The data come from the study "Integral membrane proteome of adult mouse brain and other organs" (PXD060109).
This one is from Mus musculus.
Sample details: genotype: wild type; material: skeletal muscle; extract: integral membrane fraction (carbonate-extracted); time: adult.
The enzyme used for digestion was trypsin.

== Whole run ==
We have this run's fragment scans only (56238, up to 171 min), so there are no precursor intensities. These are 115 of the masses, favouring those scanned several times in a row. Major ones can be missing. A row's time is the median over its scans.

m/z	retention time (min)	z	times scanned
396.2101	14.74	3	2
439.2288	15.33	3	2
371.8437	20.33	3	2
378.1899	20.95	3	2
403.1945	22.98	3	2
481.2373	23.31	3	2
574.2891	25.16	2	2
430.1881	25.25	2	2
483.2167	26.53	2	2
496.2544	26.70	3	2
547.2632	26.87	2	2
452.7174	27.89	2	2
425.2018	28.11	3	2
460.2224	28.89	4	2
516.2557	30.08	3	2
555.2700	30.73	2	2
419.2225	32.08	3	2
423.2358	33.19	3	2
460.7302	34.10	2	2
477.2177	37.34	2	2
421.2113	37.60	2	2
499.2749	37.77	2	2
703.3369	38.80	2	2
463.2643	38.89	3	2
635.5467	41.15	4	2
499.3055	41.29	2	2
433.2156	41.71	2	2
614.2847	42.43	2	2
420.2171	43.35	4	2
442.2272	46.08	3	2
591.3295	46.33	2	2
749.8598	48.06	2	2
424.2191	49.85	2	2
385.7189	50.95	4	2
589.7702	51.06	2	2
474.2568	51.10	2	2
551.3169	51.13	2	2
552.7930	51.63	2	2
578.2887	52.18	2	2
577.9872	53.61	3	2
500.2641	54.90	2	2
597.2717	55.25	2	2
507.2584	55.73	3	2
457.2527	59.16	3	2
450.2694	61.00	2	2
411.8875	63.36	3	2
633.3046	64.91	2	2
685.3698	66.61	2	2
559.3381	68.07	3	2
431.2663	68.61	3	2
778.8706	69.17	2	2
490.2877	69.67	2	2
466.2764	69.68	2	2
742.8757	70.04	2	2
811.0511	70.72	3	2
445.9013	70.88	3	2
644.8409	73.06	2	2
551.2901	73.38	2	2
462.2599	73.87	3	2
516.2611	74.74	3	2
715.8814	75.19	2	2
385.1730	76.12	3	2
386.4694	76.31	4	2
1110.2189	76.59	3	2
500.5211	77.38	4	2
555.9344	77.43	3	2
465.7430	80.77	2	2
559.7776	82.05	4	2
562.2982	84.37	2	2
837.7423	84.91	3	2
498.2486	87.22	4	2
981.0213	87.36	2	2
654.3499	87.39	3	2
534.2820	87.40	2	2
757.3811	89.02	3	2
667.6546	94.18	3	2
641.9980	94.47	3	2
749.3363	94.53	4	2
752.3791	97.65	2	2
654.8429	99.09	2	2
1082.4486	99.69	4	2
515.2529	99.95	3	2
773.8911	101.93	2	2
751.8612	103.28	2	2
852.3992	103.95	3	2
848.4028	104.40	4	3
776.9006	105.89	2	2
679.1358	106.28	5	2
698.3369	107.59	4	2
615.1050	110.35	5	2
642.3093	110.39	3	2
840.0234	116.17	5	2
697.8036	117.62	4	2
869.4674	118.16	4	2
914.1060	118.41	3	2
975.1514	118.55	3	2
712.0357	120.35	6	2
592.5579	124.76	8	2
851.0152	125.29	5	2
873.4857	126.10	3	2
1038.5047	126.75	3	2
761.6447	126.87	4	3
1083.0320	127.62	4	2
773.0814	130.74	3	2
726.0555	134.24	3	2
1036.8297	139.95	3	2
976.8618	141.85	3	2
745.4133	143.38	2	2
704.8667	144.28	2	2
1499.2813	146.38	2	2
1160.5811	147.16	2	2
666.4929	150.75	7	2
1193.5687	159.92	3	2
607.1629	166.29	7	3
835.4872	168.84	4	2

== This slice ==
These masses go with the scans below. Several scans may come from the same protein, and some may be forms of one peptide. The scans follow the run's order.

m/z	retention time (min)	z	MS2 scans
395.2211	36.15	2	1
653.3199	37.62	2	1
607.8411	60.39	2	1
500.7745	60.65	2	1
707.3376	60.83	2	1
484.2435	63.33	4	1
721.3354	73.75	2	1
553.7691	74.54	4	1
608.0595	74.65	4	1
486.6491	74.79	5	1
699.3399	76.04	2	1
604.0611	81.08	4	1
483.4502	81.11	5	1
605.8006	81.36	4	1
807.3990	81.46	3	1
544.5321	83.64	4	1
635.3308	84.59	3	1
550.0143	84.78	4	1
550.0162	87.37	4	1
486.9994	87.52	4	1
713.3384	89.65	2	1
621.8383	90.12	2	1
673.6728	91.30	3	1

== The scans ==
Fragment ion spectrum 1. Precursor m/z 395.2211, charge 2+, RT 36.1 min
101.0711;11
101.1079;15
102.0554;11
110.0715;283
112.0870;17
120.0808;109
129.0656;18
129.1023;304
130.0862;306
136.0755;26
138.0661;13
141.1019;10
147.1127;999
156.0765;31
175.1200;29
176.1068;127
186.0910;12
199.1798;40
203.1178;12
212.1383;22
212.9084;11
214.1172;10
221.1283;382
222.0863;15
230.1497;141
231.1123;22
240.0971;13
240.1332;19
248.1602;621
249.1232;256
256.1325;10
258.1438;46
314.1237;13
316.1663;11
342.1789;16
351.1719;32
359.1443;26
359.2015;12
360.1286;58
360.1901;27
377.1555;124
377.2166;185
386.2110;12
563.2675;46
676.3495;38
Match: LLDEATK
Probability correct: 90%
Next best: n/a
Source protein: Ryanodine receptor 1 (Ryr1, E9PZQ0)
Assigned peaks:
  147.1127 y1
  248.1602 y2
  563.2675 y5
  676.3495 y6
  129.1023 y1-H2O
  130.0862 y1-NH3
  230.1497 y2-H2O
  199.1798 a2
  386.2110 precursor-H2O++
  101.1079 immonium K
  102.0554 immonium E

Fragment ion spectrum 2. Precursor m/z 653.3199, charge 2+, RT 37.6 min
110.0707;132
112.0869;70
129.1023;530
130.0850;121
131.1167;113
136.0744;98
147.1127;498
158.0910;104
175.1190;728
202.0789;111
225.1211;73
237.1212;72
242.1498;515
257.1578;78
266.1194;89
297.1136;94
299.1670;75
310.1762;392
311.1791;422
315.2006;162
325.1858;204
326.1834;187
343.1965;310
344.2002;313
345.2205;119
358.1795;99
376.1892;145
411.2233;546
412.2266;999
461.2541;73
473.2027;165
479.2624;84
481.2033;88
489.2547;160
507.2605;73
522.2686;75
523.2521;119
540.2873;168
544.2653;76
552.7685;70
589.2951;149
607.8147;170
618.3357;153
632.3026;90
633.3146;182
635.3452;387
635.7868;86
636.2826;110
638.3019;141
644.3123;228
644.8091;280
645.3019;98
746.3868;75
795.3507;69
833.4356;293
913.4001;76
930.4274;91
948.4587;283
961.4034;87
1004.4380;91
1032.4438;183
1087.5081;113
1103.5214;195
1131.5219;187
Match: SNRDSLC[Carbamidomethyl]QAVR
Probability correct: 99%
Next best: n/a
Source protein: Ryanodine receptor 1 (Ryr1, E9PZQ0)
Assigned peaks:
  175.1190 y1
  345.2205 y3
  633.3146 y5
  746.3868 y6
  833.4356 y7
  948.4587 y8
  552.7685 y9++
  202.0789 b2
  358.1795 b3
  473.2027 b4
  961.4034 b8
  481.2033 b8++
  1032.4438 b9
  1131.5219 b10
  158.0910 y1-NH3
  257.1578 y2-NH3
  930.4274 y8-H2O
  1087.5081 y9-NH3
  544.2653 y9-NH3++
  1103.5214 a10
  644.3123 precursor-H2O++
  644.8091 precursor-NH3++
  299.1670 int(QAV)
  112.0869 immonium R-NH3

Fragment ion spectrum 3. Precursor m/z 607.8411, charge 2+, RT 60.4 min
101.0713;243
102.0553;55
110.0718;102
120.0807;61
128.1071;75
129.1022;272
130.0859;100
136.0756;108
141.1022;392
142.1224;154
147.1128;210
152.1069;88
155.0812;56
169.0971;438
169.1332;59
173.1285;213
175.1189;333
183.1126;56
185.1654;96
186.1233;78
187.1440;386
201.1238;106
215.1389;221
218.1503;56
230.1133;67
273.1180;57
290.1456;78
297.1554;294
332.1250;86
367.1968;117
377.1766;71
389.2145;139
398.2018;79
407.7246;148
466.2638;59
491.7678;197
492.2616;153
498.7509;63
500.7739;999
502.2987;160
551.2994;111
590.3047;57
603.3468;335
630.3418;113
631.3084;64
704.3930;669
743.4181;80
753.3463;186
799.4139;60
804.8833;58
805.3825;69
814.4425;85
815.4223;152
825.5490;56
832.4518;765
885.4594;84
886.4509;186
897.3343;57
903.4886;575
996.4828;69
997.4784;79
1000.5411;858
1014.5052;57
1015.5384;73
Match: LTPAQTTLVDR
Probability correct: 99%
Next best: n/a
Source protein: Ryanodine receptor 1 (Ryr1, E9PZQ0)
Assigned peaks:
  175.1189 y1
  290.1456 y2
  389.2145 y3
  502.2987 y4
  603.3468 y5
  704.3930 y6
  832.4518 y7
  903.4886 y8
  1000.5411 y9
  500.7739 y9++
  551.2994 y10++
  215.1389 b2
  273.1180 y2-NH3
  814.4425 y7-H2O
  815.4223 y7-NH3
  407.7246 y7-H2O++
  491.7678 y9-H2O++
  492.2616 y9-NH3++
  187.1440 a2
  141.1022 int(PA-CO)
  169.0971 int(PA)
  230.1133 int(QT)
  297.1554 int(PAQ)
  398.2018 int(TPAQ)
  101.0713 immonium Q

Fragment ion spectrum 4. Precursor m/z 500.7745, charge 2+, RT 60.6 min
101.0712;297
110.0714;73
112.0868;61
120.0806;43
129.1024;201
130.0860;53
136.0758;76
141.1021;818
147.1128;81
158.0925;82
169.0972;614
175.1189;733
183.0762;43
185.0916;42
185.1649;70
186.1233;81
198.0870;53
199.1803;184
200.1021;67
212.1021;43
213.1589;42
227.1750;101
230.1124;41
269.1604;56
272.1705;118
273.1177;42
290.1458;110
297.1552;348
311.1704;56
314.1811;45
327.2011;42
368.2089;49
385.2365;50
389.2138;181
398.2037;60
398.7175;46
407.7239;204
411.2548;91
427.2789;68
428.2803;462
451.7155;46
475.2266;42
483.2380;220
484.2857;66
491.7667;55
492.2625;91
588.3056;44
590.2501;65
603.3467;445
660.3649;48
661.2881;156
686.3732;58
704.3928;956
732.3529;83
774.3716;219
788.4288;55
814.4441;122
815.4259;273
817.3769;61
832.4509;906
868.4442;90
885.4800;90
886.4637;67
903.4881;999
Compared with scan 3, this peptide measures about 214.13 Da lighter. The peaks in common include scan 3's y1, y2, y3, y5, y6, y7 and y8.
Match: PAQTTLVDR
Probability correct: 99%
Next best: n/a
Source protein: Ryanodine receptor 1 (Ryr1, E9PZQ0)
Assigned peaks:
  175.1189 y1
  290.1458 y2
  389.2138 y3
  603.3467 y5
  704.3928 y6
  832.4509 y7
  903.4881 y8
  169.0972 b2
  297.1552 b3
  398.2037 b4
  158.0925 y1-NH3
  273.1177 y2-NH3
  484.2857 y4-H2O
  814.4441 y7-H2O
  815.4259 y7-NH3
  407.7239 y7-H2O++
  885.4800 y8-H2O
  886.4637 y8-NH3
  141.1021 a2
  269.1604 a3
  491.7667 precursor-H2O++
  492.2625 precursor-NH3++
  185.1649 int(LV-CO)
  200.1021 int(AQ)
  212.1021 int(QT-H2O)
  213.1589 int(LV)
  230.1124 int(QT)
  101.0712 immonium Q
  112.0868 immonium R-NH3

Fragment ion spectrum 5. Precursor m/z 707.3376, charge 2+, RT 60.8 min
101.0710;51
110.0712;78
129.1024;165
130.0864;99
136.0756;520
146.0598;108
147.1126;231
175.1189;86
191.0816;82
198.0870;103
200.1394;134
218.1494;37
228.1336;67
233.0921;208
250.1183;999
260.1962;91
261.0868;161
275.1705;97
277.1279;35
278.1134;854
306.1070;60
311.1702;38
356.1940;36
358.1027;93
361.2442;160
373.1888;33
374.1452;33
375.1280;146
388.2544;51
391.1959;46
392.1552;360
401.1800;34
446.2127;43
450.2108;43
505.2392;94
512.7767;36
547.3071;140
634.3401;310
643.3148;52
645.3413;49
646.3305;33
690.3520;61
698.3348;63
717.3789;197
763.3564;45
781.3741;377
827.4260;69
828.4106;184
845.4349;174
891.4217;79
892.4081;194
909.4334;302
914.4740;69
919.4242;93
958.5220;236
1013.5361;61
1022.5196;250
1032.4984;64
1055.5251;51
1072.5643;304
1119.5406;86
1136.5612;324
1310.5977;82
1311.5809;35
Match: NYNLQM[Oxidation]SGETLK
Probability correct: 99%
Next best: n/a
Source protein: Ryanodine receptor 1 (Ryr1, E9PZQ0)
Assigned peaks:
  147.1126 y1
  260.1962 y2
  361.2442 y3
  547.3071 y5
  634.3401 y6
  781.3741 y7
  909.4334 y8
  1022.5196 y9
  1136.5612 y10
  278.1134 b2
  392.1552 b3
  505.2392 b4
  129.1024 y1-H2O
  130.0864 y1-NH3
  717.3789 y7-CH4SO
  845.4349 y8-CH4SO
  891.4217 y8-H2O
  892.4081 y8-NH3
  446.2127 y8-H2O++
  958.5220 y9-CH4SO
  1072.5643 y10-CH4SO
  1119.5406 y10-NH3
  261.0868 b2-NH3
  374.1452 b3-H2O
  375.1280 b3-NH3
  250.1183 a2
  698.3348 precursor-H2O++
  200.1394 int(NL-CO)
  228.1336 int(NL)
  356.1940 int(NLQ)
  391.1959 int(YNL)
  101.0710 immonium Q
  136.0756 immonium Y

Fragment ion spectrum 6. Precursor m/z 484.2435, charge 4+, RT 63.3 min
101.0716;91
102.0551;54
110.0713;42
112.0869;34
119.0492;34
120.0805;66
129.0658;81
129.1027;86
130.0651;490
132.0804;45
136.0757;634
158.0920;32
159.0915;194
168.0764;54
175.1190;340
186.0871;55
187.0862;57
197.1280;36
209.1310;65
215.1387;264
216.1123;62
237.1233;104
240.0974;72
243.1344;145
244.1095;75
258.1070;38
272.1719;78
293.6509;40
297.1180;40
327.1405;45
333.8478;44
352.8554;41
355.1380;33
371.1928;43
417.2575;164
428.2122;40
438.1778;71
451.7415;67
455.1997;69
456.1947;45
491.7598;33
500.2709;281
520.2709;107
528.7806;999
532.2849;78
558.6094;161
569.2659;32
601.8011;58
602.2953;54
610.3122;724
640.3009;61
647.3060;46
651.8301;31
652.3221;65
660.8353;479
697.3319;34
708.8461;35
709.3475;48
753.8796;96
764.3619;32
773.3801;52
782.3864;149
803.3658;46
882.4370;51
Match: IEQGWTYGPVRDDNKR
Probability correct: 99%
Next best: n/a
Source protein: Ryanodine receptor 1 (Ryr1, E9PZQ0)
Assigned peaks:
  175.1190 y1
  417.2575 y3
  209.1310 y3++
  532.2849 y4
  647.3060 y5
  451.7415 y7++
  500.2709 y8++
  333.8478 y8+++
  528.7806 y9++
  352.8554 y9+++
  610.3122 y10++
  660.8353 y11++
  753.8796 y12++
  782.3864 y13++
  243.1344 b2
  371.1928 b3
  428.2122 b4
  158.0920 y1-NH3
  491.7598 y8-NH3++
  520.2709 y9-NH3++
  601.8011 y10-NH3++
  651.8301 y11-H2O++
  652.3221 y11-NH3++
  773.3801 y13-H2O++
  697.3319 b6-H2O
  215.1387 a2
  186.0871 int(QG)
  197.1280 int(PV)
  216.1123 int(GW-CO)
  240.0974 int(EQ-H2O)
  244.1095 int(GW)
  258.1070 int(EQ)
  101.0716 immonium Q
  102.0551 immonium E
  112.0869 immonium R-NH3
  136.0757 immonium Y
  159.0915 immonium W

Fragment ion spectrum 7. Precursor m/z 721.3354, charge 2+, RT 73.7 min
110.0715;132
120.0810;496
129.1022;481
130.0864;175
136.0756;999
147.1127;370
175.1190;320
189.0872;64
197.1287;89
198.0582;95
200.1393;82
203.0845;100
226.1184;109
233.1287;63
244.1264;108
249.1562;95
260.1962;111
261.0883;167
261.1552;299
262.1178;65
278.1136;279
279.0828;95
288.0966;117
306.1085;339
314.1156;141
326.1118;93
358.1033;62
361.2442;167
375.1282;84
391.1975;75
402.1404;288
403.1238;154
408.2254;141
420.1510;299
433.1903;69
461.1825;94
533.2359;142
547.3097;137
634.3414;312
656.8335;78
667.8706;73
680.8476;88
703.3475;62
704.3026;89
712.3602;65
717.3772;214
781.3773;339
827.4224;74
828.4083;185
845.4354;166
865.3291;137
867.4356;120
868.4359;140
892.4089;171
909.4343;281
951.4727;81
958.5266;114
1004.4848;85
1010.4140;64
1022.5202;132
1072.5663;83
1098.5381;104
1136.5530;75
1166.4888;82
Compared with scan 5, the neutral mass is about 28.00 Da heavier. Recurring here: that scan's y2, y3, y5, y6, y7, y8, y9 and y10. Moved by the same mass: scan 5's b2 to 306.1085, b3 to 420.1510, b4 to 533.2359.
Match: [Formyl]-NYNLQM[Oxidation]SGETLK
Probability correct: 80%
Next best: none of these [20%]
Source protein: Ryanodine receptor 1 (Ryr1, E9PZQ0), if the peptide is right
Assigned peaks:
  147.1127 y1
  260.1962 y2
  361.2442 y3
  547.3097 y5
  634.3414 y6
  781.3773 y7
  909.4343 y8
  1022.5202 y9
  1136.5530 y10
  306.1085 b2
  420.1510 b3
  533.2359 b4
  129.1022 y1-H2O
  130.0864 y1-NH3
  717.3772 y7-CH4SO
  845.4354 y8-CH4SO
  892.4089 y8-NH3
  958.5266 y9-CH4SO
  1072.5663 y10-CH4SO
  288.0966 b2-H2O
  402.1404 b3-H2O
  403.1238 b3-NH3
  278.1136 a2
  391.1975 int(YNL)
  136.0756 immonium Y

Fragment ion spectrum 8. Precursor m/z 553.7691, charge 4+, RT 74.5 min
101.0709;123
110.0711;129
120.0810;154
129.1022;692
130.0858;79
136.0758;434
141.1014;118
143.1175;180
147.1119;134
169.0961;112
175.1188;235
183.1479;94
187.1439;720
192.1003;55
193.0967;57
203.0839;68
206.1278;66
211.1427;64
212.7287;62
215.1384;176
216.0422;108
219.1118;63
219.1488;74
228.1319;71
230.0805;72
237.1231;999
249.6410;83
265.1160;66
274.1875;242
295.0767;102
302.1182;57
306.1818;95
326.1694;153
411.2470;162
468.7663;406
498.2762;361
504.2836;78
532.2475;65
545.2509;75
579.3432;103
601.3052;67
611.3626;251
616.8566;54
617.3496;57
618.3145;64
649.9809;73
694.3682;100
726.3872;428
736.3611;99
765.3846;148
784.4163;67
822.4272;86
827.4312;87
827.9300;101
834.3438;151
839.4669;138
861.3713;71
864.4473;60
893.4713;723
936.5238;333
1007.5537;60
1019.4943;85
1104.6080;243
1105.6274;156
Match: TYM[Oxidation]M[Oxidation]SNGYKPAPLDLSHVR
Probability correct: 99%
Next best: n/a
Source protein: Ryanodine receptor 1 (Ryr1, E9PZQ0)
Assigned peaks:
  175.1188 y1
  274.1875 y2
  411.2470 y3
  206.1278 y3++
  498.2762 y4
  249.6410 y4++
  611.3626 y5
  306.1818 y5++
  726.3872 y6
  839.4669 y7
  936.5238 y8
  468.7663 y8++
  1007.5537 y9
  504.2836 y9++
  1104.6080 y10
  616.8566 y11++
  827.4312 y15++
  649.9809 y17+++
  265.1160 b2
  1019.4943 b18++
  237.1231 a2
  141.1014 int(PA-CO)
  169.0961 int(PA)
  183.1479 int(PL-CO)
  211.1427 int(PL)
  295.0767 int(M[Oxidation]M[Oxidation])
  326.1694 int(PLD)
  110.0711 immonium H
  136.0758 immonium Y
  827.9300 y15++ 13C

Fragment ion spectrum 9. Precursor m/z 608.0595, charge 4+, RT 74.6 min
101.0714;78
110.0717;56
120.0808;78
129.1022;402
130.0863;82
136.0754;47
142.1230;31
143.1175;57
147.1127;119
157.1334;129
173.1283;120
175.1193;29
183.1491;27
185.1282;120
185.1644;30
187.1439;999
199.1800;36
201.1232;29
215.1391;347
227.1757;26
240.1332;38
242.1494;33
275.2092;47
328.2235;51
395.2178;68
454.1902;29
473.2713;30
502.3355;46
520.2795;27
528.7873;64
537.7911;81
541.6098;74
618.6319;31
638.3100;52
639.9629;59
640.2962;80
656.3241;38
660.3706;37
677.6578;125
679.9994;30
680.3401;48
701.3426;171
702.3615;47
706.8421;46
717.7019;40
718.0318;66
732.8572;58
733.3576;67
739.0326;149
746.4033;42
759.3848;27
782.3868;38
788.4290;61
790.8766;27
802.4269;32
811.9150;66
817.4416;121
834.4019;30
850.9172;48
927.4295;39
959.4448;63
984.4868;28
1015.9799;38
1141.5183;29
Match: TLLALGC[Carbamidomethyl]HVGM[Oxidation]ADEKAEDNLKK
Probability correct: 99%
Next best: n/a
Source protein: Ryanodine receptor 1 (Ryr1, E9PZQ0)
Assigned peaks:
  147.1127 y1
  275.2092 y2
  502.3355 y4
  746.4033 y6
  817.4416 y7
  473.2713 y8++
  537.7911 y9++
  732.8572 y13++
  782.3868 y14++
  850.9172 y15++
  959.4448 y17++
  639.9629 y17+++
  1015.9799 y18++
  677.6578 y18+++
  701.3426 y19+++
  739.0326 y20+++
  215.1391 b2
  328.2235 b3
  129.1022 y1-H2O
  130.0863 y1-NH3
  528.7873 y9-H2O++
  187.1439 a2
  157.1334 int(LA-CO)
  185.1282 int(LA)
  199.1800 int(LL-CO)
  227.1757 int(LL)
  242.1494 int(ALG)
  454.1902 int(GC[Carbamidomethyl]HV)
  110.0717 immonium H
  640.2962 y17+++ 13C
  733.3576 y13++ 13C

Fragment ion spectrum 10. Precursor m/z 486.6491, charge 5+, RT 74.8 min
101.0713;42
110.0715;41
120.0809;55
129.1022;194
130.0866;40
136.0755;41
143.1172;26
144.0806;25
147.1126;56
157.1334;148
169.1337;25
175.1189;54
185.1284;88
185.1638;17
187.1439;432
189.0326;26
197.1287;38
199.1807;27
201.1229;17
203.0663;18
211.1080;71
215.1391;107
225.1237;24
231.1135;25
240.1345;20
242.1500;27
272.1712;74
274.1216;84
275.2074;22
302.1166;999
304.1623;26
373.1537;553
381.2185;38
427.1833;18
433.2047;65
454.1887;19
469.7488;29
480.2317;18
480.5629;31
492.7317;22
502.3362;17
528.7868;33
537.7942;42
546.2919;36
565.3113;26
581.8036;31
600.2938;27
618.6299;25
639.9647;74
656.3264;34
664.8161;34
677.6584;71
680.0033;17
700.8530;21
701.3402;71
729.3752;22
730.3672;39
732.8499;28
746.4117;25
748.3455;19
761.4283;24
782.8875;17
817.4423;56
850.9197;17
Same neutral mass as scan 9, in a different charge state and at about the same time. Recurring here: that scan's y6, y7, y9++, y13++, y15++, y17+++, y18+++ and y19+++.
Match: TLLALGC[Carbamidomethyl]HVGM[Oxidation]ADEKAEDNLKK
Probability correct: 99%
Next best: n/a
Source protein: Ryanodine receptor 1 (Ryr1, E9PZQ0)
Assigned peaks:
  147.1126 y1
  275.2074 y2
  502.3362 y4
  746.4117 y6
  817.4423 y7
  537.7942 y9++
  732.8499 y13++
  850.9197 y15++
  639.9647 y17+++
  677.6584 y18+++
  701.3402 y19+++
  215.1391 b2
  129.1022 y1-H2O
  130.0866 y1-NH3
  729.3752 y6-NH3
  528.7868 y9-H2O++
  700.8530 y13-CH4SO++
  197.1287 b2-H2O
  187.1439 a2
  242.1500 int(ALG)
  454.1887 int(GC[Carbamidomethyl]HV)
  110.0715 immonium H

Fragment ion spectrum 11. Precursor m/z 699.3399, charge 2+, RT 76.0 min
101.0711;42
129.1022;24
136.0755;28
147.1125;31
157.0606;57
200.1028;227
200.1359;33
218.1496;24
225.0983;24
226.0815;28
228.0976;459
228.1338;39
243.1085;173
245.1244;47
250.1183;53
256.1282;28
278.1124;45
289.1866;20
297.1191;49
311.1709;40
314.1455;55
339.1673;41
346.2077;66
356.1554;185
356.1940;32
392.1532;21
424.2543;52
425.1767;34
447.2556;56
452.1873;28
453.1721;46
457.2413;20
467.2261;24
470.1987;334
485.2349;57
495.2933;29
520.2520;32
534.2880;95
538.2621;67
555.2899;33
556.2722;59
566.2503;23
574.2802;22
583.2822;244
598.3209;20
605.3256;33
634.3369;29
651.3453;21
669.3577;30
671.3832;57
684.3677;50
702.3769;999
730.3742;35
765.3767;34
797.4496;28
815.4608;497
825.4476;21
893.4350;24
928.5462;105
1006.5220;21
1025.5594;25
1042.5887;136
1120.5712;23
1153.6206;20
Compared with scan 5, this peptide measures about 16.00 Da lighter. The peaks in common include that scan's b2, b3, y1 and y6. Shifted by that mass: that scan's y7 to 765.3767, y8 to 893.4350, y9 to 1006.5220, y10 to 1120.5712.
Match: NYNLQMSGETLK
Probability correct: 90%
Next best: n/a
Source protein: Ryanodine receptor 1 (Ryr1, E9PZQ0)
Assigned peaks:
  147.1125 y1
  634.3369 y6
  765.3767 y7
  893.4350 y8
  1006.5220 y9
  1120.5712 y10
  278.1124 b2
  392.1532 b3
  129.1022 y1-H2O
  250.1183 a2
  101.0711 immonium Q
  136.0755 immonium Y

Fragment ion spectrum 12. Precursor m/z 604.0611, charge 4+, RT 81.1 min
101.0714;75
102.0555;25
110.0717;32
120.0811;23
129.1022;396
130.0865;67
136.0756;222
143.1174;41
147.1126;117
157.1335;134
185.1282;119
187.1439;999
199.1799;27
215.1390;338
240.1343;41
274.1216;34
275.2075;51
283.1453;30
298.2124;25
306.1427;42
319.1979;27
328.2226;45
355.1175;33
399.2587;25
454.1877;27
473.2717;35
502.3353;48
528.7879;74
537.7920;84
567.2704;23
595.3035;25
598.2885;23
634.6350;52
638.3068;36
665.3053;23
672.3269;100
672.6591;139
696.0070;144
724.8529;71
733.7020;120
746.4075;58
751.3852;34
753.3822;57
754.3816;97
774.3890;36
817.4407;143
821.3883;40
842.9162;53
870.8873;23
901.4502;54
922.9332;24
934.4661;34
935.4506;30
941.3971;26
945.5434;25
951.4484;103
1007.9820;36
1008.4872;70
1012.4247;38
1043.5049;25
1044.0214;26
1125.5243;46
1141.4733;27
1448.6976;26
Compared with scan 9, this peptide measures about 15.99 Da lighter. The peaks in common include that scan's b3, y1, y2, y4, y6, y7, y8++ and y9++. Moved by the same mass, divided by the ion's charge: scan 9's y13++ to 724.8529, y14++ to 774.3890, y15++ to 842.9162, y17++ to 951.4484, y17+++ to 634.6350.
Match: TLLALGC[Carbamidomethyl]HVGMADEKAEDNLKK
Probability correct: 99%
Next best: n/a
Source protein: Ryanodine receptor 1 (Ryr1, E9PZQ0)
Assigned peaks:
  147.1126 y1
  275.2075 y2
  502.3353 y4
  746.4075 y6
  817.4407 y7
  945.5434 y8
  473.2717 y8++
  537.7920 y9++
  595.3035 y10++
  1448.6976 y13
  724.8529 y13++
  774.3890 y14++
  842.9162 y15++
  922.9332 y16++
  951.4484 y17++
  634.6350 y17+++
  1007.9820 y18++
  672.3269 y18+++
  1043.5049 y19++
  696.0070 y19+++
  733.7020 y20+++
  215.1390 b2
  328.2226 b3
  399.2587 b4
  129.1022 y1-H2O
  130.0865 y1-NH3
  528.7879 y9-H2O++
  187.1439 a2
  157.1335 int(LA-CO)
  185.1282 int(LA)
  298.2124 int(LLA)
  355.1175 int(GC[Carbamidomethyl]H)
  454.1877 int(GC[Carbamidomethyl]HV)
  102.0555 immonium E
  110.0717 immonium H
  672.6591 y18+++ 13C
  1008.4872 y18++ 13C

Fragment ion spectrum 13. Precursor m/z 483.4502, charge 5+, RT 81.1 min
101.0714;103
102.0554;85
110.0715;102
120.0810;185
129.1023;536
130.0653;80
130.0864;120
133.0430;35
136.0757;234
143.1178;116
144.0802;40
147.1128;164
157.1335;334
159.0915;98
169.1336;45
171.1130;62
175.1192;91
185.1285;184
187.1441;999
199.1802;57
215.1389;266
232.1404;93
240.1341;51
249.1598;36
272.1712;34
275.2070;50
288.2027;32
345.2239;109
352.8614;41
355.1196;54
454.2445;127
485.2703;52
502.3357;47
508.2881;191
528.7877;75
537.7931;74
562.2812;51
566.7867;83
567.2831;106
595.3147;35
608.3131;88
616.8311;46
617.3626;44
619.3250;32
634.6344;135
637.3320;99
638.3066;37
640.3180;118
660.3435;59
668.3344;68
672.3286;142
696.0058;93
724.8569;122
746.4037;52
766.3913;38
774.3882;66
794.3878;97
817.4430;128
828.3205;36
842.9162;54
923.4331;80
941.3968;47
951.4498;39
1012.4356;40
The same neutral mass as scan 12, at another charge and at about the same time. Recurring here: that scan's y10++, y13++, y14++, y15++, y17++, y17+++, y18+++ and y19+++.
Match: TLLALGC[Carbamidomethyl]HVGMADEKAEDNLKK
Probability correct: 99%
Next best: n/a
Source protein: Ryanodine receptor 1 (Ryr1, E9PZQ0)
Assigned peaks:
  147.1128 y1
  275.2070 y2
  502.3357 y4
  617.3626 y5
  746.4037 y6
  817.4430 y7
  537.7931 y9++
  595.3147 y10++
  724.8569 y13++
  774.3882 y14++
  842.9162 y15++
  562.2812 y15+++
  951.4498 y17++
  634.6344 y17+++
  672.3286 y18+++
  696.0058 y19+++
  215.1389 b2
  129.1023 y1-H2O
  130.0864 y1-NH3
  528.7877 y9-H2O++
  187.1441 a2
  143.1178 int(LG-CO)
  157.1335 int(LA-CO)
  171.1130 int(LG)
  185.1285 int(LA)
  355.1196 int(GC[Carbamidomethyl]H)
  102.0554 immonium E
  110.0715 immonium H
  133.0430 immonium C(cam)

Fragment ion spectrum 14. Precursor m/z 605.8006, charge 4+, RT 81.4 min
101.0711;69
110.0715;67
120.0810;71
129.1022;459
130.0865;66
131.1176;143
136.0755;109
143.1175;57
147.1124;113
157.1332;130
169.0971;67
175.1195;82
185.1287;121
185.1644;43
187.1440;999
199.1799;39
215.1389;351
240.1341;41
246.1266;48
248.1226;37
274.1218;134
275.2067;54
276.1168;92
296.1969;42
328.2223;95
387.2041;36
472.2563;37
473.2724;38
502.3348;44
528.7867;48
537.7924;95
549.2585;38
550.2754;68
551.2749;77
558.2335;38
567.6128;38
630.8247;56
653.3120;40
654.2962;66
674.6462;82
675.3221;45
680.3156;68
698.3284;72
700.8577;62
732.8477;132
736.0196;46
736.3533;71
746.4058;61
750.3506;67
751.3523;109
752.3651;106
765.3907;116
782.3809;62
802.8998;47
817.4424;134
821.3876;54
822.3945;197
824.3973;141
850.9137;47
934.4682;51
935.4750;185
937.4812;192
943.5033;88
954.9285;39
Compared with scan 9, this peptide measures about 9.04 Da lighter. The peaks in common include scan 9's y4, y6, y7, y8++, y9++, y13++, y14++ and y15++. Shifted by that mass, divided by the ion's charge: that scan's y17++ to 954.9285, y18+++ to 674.6462, y19+++ to 698.3284, y20+++ to 736.0196.
Match: TLLALGC[Trioxidation]HVGM[Oxidation]ADEKAEDNLKK
Probability correct: 85%
Next best: none of these [15%]
Source protein: Ryanodine receptor 1 (Ryr1, E9PZQ0)
Assigned peaks:
  147.1124 y1
  275.2067 y2
  502.3348 y4
  746.4058 y6
  817.4424 y7
  473.2724 y8++
  537.7924 y9++
  630.8247 y11++
  732.8477 y13++
  782.3809 y14++
  850.9137 y15++
  567.6128 y15+++
  954.9285 y17++
  674.6462 y18+++
  698.3284 y19+++
  736.0196 y20+++
  215.1389 b2
  328.2223 b3
  129.1022 y1-H2O
  130.0865 y1-NH3
  528.7867 y9-H2O++
  700.8577 y13-CH4SO++
  187.1440 a2
  157.1332 int(LA-CO)
  185.1287 int(LA)
  110.0715 immonium H
  736.3533 y20+++ 13C

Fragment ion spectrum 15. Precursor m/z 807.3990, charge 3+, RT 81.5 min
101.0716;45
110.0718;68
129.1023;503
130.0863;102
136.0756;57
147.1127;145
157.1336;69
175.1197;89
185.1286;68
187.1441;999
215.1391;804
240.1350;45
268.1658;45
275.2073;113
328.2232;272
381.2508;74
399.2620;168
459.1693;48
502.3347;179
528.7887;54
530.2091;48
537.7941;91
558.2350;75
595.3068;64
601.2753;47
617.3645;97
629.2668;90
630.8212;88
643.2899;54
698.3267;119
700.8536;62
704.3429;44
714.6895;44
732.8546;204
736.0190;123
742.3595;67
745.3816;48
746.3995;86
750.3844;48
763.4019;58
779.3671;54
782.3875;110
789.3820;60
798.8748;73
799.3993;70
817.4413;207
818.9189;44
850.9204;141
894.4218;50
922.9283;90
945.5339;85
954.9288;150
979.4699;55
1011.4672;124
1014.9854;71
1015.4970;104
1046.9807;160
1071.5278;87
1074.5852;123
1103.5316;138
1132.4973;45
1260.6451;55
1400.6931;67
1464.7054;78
Same neutral mass as scan 14, at another charge and at about the same time. Shared peaks include that scan's y9++, y11++, y13++, y14++, y15++, y17++, y19+++ and y20+++.
Match: TLLALGC[Trioxidation]HVGM[Oxidation]ADEKAEDNLKK
Probability correct: 90%
Next best: n/a
Source protein: Ryanodine receptor 1 (Ryr1, E9PZQ0)
Assigned peaks:
  147.1127 y1
  275.2073 y2
  502.3347 y4
  617.3645 y5
  746.3995 y6
  817.4413 y7
  945.5339 y8
  1074.5852 y9
  537.7941 y9++
  595.3068 y10++
  1260.6451 y11
  630.8212 y11++
  704.3429 y12++
  1464.7054 y13
  732.8546 y13++
  782.3875 y14++
  850.9204 y15++
  954.9288 y17++
  1011.4672 y18++
  1046.9807 y19++
  698.3267 y19+++
  1103.5316 y20++
  736.0190 y20+++
  215.1391 b2
  328.2232 b3
  399.2620 b4
  129.1023 y1-H2O
  130.0863 y1-NH3
  528.7887 y9-H2O++
  1400.6931 y13-CH4SO
  700.8536 y13-CH4SO++
  750.3844 y14-CH4SO++
  818.9189 y15-CH4SO++
  922.9283 y17-CH4SO++
  979.4699 y18-CH4SO++
  1014.9854 y19-CH4SO++
  1071.5278 y20-CH4SO++
  381.2508 b4-H2O
  187.1441 a2
  157.1336 int(LA-CO)
  185.1286 int(LA)
  459.1693 int(LGC[Trioxidation]H)
  110.0718 immonium H

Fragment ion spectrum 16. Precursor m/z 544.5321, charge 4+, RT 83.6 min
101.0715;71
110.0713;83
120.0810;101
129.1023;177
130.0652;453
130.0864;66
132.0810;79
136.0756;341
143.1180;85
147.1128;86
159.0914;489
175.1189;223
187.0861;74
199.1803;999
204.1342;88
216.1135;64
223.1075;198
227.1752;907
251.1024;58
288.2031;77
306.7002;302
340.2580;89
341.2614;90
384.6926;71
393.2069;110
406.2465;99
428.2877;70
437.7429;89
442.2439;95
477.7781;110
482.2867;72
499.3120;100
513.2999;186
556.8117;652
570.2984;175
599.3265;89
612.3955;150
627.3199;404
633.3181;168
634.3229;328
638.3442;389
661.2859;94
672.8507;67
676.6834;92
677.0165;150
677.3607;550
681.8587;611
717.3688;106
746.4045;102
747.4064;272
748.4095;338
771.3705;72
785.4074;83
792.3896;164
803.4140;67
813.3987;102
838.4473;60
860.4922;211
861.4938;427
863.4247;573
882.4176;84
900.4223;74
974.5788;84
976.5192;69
Match: DRVAQGWSYSAVQDIPARR
Probability correct: 99%
Next best: n/a
Source protein: Ryanodine receptor 1 (Ryr1, E9PZQ0)
Assigned peaks:
  175.1189 y1
  499.3120 y4
  612.3955 y5
  306.7002 y5++
  477.7781 y8++
  513.2999 y9++
  556.8117 y10++
  638.3442 y11++
  681.8587 y12++
  803.4140 y14++
  442.2439 b4
  570.2984 b5
  627.3199 b6
  813.3987 b7
  482.2867 y4-NH3
  838.4473 y7-NH3
  672.8507 y12-H2O++
  882.4176 b8-H2O
  599.3265 a6
  785.4074 a7
  101.0715 immonium Q
  136.0756 immonium Y
  159.0914 immonium W

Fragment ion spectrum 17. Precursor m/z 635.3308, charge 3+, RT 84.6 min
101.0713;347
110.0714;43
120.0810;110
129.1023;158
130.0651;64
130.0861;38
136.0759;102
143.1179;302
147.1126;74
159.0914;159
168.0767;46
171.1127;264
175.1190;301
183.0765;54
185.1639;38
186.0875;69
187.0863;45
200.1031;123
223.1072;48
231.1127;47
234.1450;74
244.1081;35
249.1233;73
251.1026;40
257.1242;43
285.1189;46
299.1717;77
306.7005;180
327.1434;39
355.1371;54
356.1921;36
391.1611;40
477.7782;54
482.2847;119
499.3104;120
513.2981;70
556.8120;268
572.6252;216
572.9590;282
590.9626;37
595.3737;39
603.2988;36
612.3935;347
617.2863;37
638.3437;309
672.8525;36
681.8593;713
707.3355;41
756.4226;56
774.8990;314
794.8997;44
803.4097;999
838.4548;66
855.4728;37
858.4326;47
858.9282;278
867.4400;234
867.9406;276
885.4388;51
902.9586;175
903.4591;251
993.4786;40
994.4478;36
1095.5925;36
Relative to scan 16, the neutral mass is about 271.13 Da lighter. The peaks in common include that scan's y5, y5++, y8++, y9++, y10++, y11++, y12++ and y14++. Shifted by that mass: that scan's b4 to 171.1127 (b2 here), b5 to 299.1717 (b3 here), b6 to 356.1921 (b4 here).
Match: VAQGWSYSAVQDIPARR
Probability correct: 99%
Next best: n/a
Source protein: Ryanodine receptor 1 (Ryr1, E9PZQ0)
Assigned peaks:
  175.1190 y1
  499.3104 y4
  612.3935 y5
  306.7005 y5++
  855.4728 y7
  477.7782 y8++
  513.2981 y9++
  556.8120 y10++
  638.3437 y11++
  681.8593 y12++
  774.8990 y13++
  803.4097 y14++
  867.4400 y15++
  902.9586 y16++
  171.1127 b2
  299.1717 b3
  356.1921 b4
  482.2847 y4-NH3
  838.4548 y7-NH3
  1095.5925 y10-NH3
  672.8525 y12-H2O++
  794.8997 y14-NH3++
  858.4326 y15-H2O++
  858.9282 y15-NH3++
  143.1179 a2
  186.0875 int(QG)
  200.1031 int(AQ)
  223.1072 int(SY-CO)
  244.1081 int(GW)
  251.1026 int(SY)
  257.1242 int(AQG)
  101.0713 immonium Q
  136.0759 immonium Y
  159.0914 immonium W
  867.9406 y15++ 13C
  903.4591 y16++ 13C

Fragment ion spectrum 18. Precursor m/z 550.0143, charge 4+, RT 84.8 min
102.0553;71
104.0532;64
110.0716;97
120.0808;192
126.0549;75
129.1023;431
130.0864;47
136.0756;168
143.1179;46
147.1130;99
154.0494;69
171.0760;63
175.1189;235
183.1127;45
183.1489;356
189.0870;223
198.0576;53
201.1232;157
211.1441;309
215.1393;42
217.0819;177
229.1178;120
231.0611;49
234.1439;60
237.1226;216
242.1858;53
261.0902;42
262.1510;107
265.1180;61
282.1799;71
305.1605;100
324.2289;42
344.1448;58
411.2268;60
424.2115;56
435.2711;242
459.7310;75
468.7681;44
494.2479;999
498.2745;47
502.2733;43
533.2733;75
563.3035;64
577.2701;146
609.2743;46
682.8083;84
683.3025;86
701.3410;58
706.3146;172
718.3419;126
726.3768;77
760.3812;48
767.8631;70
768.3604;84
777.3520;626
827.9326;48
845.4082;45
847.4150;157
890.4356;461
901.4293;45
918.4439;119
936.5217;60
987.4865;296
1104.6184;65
Match: TYM[Oxidation]MSN[Deamidated]GYKPAPLDLSHVR
Probability correct: 30%
Next best: none of these [70%]
Source protein: Ryanodine receptor 1 (Ryr1, E9PZQ0), if the peptide is right
Assigned peaks:
  175.1189 y1
  498.2745 y4
  726.3768 y6
  936.5217 y8
  468.7681 y8++
  1104.6184 y10
  827.9326 y15++
  265.1180 b2
  237.1226 a2
  104.0532 immonium M
  110.0716 immonium H
  136.0756 immonium Y

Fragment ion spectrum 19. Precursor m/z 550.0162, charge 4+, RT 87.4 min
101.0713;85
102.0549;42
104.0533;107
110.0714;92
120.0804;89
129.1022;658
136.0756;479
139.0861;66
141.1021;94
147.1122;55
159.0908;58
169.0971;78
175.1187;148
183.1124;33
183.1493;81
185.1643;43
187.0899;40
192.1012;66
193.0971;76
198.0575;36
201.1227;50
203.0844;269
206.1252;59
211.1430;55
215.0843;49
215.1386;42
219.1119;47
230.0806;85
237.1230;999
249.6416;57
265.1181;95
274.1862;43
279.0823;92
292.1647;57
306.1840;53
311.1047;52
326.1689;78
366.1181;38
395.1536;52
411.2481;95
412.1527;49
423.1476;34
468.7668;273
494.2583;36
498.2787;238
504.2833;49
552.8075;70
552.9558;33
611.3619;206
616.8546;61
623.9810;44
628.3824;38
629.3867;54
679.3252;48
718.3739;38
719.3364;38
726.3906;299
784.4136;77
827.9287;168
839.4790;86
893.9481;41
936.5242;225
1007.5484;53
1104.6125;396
Against scan 8, this peptide measures about 15.01 Da lighter. Recurring here: scan 8's y6, y7, y8, y8++, y9, y9++, y10 and y11++.
Match: TYM[Oxidation]MSN[Deamidated]GYKPAPLDLSHVR
Probability correct: 90%
Next best: TYMM[Oxidation]SN[Deamidated]GYKPAPLDLSHVR [5%]
Source protein: Ryanodine receptor 1 (Ryr1, E9PZQ0)
Assigned peaks for the first candidate:
  175.1187 y1
  274.1862 y2
  411.2481 y3
  206.1252 y3++
  498.2787 y4
  249.6416 y4++
  611.3619 y5
  306.1840 y5++
  726.3906 y6
  839.4790 y7
  936.5242 y8
  468.7668 y8++
  1007.5484 y9
  504.2833 y9++
  1104.6125 y10
  552.8075 y10++
  616.8546 y11++
  784.4136 y14++
  827.9287 y15++
  265.1181 b2
  412.1527 b3
  237.1230 a2
  141.1021 int(PA-CO)
  169.0971 int(PA)
  183.1124 int(LS-H2O)
  183.1493 int(PL-CO)
  201.1227 int(LS)
  211.1430 int(PL)
  279.0823 int(M[Oxidation]M)
  292.1647 int(YK)
  311.1047 int(YM[Oxidation])
  326.1689 int(PLD)
  423.1476 int(SN[Deamidated]GY)
  494.2583 int(PAPLD)
  104.0533 immonium M
  110.0714 immonium H
  136.0756 immonium Y

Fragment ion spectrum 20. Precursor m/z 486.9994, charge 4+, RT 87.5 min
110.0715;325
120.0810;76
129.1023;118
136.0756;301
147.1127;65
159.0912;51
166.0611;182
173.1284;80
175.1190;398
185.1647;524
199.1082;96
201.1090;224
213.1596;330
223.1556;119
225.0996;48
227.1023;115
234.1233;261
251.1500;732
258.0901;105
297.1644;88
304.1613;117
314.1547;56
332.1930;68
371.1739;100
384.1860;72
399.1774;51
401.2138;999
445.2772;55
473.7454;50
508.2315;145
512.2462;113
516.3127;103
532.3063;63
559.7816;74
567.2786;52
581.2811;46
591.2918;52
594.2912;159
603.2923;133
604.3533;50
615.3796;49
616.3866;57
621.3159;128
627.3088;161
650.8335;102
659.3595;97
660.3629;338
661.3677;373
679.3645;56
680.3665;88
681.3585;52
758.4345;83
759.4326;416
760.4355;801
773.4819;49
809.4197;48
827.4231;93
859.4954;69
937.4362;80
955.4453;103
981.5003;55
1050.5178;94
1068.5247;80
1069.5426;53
Match: LHPC[Carbamidomethyl]LVNFHSLPEPER
Probability correct: 99%
Next best: n/a
Source protein: Ryanodine receptor 1 (Ryr1, E9PZQ0)
Assigned peaks:
  175.1190 y1
  304.1613 y2
  401.2138 y3
  201.1090 y3++
  627.3088 y5
  314.1547 y5++
  827.4231 y7
  251.1500 b2
  508.2315 b4
  621.3159 b5
  981.5003 b8
  559.7816 b9++
  603.2923 b10++
  384.1860 y3-NH3
  512.2462 y4-H2O
  809.4197 y7-H2O
  473.7454 y8-H2O++
  594.2912 b10-H2O++
  650.8335 b11-H2O++
  223.1556 a2
  185.1647 int(LV-CO)
  199.1082 int(PE-CO)
  213.1596 int(LV)
  225.0996 int(HS)
  227.1023 int(PE)
  258.0901 int(PC[Carbamidomethyl])
  371.1739 int(PC[Carbamidomethyl]L)
  399.1774 int(NFH)
  110.0715 immonium H
  120.0810 immonium F

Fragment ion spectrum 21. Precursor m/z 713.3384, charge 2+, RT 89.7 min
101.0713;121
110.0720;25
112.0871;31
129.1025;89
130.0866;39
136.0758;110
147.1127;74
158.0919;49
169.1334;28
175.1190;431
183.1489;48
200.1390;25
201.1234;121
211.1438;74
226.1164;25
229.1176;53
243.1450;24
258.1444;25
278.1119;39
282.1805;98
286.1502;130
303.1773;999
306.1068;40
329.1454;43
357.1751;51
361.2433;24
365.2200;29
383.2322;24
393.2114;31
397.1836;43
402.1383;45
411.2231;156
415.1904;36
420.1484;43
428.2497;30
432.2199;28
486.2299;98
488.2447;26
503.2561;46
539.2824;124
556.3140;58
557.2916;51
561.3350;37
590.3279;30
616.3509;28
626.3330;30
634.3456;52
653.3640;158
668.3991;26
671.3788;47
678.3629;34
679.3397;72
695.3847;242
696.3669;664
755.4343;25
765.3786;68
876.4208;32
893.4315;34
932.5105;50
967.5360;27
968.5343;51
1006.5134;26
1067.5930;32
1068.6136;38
Match: [Formyl]-NYNLQMSGETLK
Probability correct: 40%
Next best: none of these [60%]
Source protein: Ryanodine receptor 1 (Ryr1, E9PZQ0), if the peptide is right
Assigned peaks:
  147.1127 y1
  361.2433 y3
  634.3456 y6
  765.3786 y7
  893.4315 y8
  1006.5134 y9
  306.1068 b2
  420.1484 b3
  129.1025 y1-H2O
  130.0866 y1-NH3
  876.4208 y8-NH3
  402.1383 b3-H2O
  278.1119 a2
  101.0713 immonium Q
  136.0758 immonium Y

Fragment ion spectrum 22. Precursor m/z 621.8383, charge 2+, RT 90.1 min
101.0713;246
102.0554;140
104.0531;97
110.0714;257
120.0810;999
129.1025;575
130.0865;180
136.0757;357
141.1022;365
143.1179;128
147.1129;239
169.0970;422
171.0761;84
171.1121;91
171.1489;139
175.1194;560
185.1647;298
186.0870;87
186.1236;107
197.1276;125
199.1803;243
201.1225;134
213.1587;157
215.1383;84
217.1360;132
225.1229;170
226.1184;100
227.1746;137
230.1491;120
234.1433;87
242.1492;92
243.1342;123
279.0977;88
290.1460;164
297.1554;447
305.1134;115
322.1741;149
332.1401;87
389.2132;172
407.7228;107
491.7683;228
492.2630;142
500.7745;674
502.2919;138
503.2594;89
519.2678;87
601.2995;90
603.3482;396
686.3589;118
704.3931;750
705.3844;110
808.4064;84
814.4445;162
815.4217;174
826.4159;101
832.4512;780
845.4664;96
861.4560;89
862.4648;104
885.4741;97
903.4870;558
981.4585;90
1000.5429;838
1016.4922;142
Against scan 3, this peptide measures about 27.99 Da heavier. Recurring here: scan 3's y2, y3, y5, y6, y7, y8, y9 and y9++. Moved by the same mass: scan 3's b2 to 243.1342.
Match: [Formyl]-LTPAQTTLVDR
Probability correct: 80%
Next best: LT[Formyl]PAQTTLVDR [10%]
Source protein: Ryanodine receptor 1 (Ryr1, E9PZQ0)
Assigned peaks for the first candidate:
  175.1194 y1
  290.1460 y2
  389.2132 y3
  603.3482 y5
  704.3931 y6
  832.4512 y7
  903.4870 y8
  1000.5429 y9
  500.7745 y9++
  243.1342 b2
  814.4445 y7-H2O
  815.4217 y7-NH3
  407.7228 y7-H2O++
  885.4741 y8-H2O
  491.7683 y9-H2O++
  492.2630 y9-NH3++
  225.1229 b2-H2O
  322.1741 b3-H2O
  215.1383 a2
  141.1022 int(PA-CO)
  169.0970 int(PA)
  185.1647 int(LV-CO)
  213.1587 int(LV)
  297.1554 int(PAQ)
  101.0713 immonium Q

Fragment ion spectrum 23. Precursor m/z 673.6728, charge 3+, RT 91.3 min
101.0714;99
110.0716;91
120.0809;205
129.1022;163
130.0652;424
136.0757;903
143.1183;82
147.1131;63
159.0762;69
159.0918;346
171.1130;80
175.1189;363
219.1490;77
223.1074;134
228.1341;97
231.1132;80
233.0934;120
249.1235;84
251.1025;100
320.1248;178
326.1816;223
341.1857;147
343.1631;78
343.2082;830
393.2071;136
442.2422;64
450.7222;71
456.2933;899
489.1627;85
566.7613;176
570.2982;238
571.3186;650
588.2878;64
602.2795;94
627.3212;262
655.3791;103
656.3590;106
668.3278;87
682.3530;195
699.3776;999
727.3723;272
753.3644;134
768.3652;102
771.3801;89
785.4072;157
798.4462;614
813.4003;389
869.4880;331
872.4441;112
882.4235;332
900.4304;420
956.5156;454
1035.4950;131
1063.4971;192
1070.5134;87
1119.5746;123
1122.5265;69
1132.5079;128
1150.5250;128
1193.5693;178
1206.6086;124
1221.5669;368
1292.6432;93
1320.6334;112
Against scan 16, the neutral mass is about 156.10 Da lighter. Shared peaks include that scan's b4, b5, b6, b7 and y1. Moved by the same mass: scan 16's y4 to 343.2082 (y3 here), y5 to 456.2933 (y4 here).
Match: DRVAQGWSYSAVQDIPAR
Probability correct: 99%
Next best: n/a
Source protein: Ryanodine receptor 1 (Ryr1, E9PZQ0)
Assigned peaks:
  175.1189 y1
  343.2082 y3
  456.2933 y4
  571.3186 y5
  699.3776 y6
  798.4462 y7
  869.4880 y8
  956.5156 y9
  1119.5746 y10
  1206.6086 y11
  442.2422 b4
  570.2982 b5
  627.3212 b6
  813.4003 b7
  900.4304 b8
  450.7222 b8++
  1063.4971 b9
  1150.5250 b10
  1221.5669 b11
  1320.6334 b12
  326.1816 y3-NH3
  682.3530 y6-NH3
  341.1857 y6-H2O++
  882.4235 b8-H2O
  1132.5079 b10-H2O
  566.7613 b10-H2O++
  602.2795 b11-H2O++
  785.4072 a7
  1035.4950 a9
  1122.5265 a10
  1193.5693 a11
  1292.6432 a12
  143.1183 int(VA-CO)
  159.0762 int(SA)
  171.1130 int(VA)
  223.1074 int(SY-CO)
  228.1341 int(VQ)
  233.0934 int(SY-H2O)
  251.1025 int(SY)
  343.1631 int(VQD)
  101.0714 immonium Q
  136.0757 immonium Y
  159.0918 immonium W

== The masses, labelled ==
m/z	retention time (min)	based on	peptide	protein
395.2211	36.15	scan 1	LLDEATK	Ryr1
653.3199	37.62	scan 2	SNRDSLC[Carbamidomethyl]QAVR	Ryr1
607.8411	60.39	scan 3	LTPAQTTLVDR	Ryr1
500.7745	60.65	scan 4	PAQTTLVDR	Ryr1
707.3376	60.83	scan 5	NYNLQM[Oxidation]SGETLK	Ryr1
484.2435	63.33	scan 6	IEQGWTYGPVRDDNKR	Ryr1
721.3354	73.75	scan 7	[Formyl]-NYNLQM[Oxidation]SGETLK (uncertain)	Ryr1, if the peptide is right
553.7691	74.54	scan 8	TYM[Oxidation]M[Oxidation]SNGYKPAPLDLSHVR	Ryr1
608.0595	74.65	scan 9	TLLALGC[Carbamidomethyl]HVGM[Oxidation]ADEKAEDNLKK	Ryr1
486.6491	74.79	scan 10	TLLALGC[Carbamidomethyl]HVGM[Oxidation]ADEKAEDNLKK	Ryr1
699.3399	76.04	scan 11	NYNLQMSGETLK	Ryr1
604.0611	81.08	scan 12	TLLALGC[Carbamidomethyl]HVGMADEKAEDNLKK	Ryr1
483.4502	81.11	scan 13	TLLALGC[Carbamidomethyl]HVGMADEKAEDNLKK	Ryr1
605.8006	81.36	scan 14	TLLALGC[Trioxidation]HVGM[Oxidation]ADEKAEDNLKK	Ryr1
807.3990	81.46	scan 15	TLLALGC[Trioxidation]HVGM[Oxidation]ADEKAEDNLKK	Ryr1
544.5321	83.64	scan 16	DRVAQGWSYSAVQDIPARR	Ryr1
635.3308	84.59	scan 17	VAQGWSYSAVQDIPARR	Ryr1
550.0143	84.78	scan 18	TYM[Oxidation]MSN[Deamidated]GYKPAPLDLSHVR (only a guess)	Ryr1, if the peptide is right
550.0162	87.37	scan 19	TYM[Oxidation]MSN[Deamidated]GYKPAPLDLSHVR (site uncertain)	Ryr1
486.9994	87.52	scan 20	LHPC[Carbamidomethyl]LVNFHSLPEPER	Ryr1
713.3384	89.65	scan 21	[Formyl]-NYNLQMSGETLK (only a guess)	Ryr1, if the peptide is right
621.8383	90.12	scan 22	[Formyl]-LTPAQTTLVDR (site uncertain)	Ryr1
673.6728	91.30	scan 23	DRVAQGWSYSAVQDIPAR	Ryr1

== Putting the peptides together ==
- Scans 1, 2, 3, 4, 5, 6, 8, 9, 10, 11, 12, 13, 14, 15, 16, 17, 19, 20, 22 and 23: 12 peptides of Ryanodine receptor 1 (Ryr1, E9PZQ0). These scans cover residues 888-953, 959-988, 1000-1018, 1027-1033 and 1035-1045 of its 5035 residues. Scans 7, 18 and 21 may belong here too.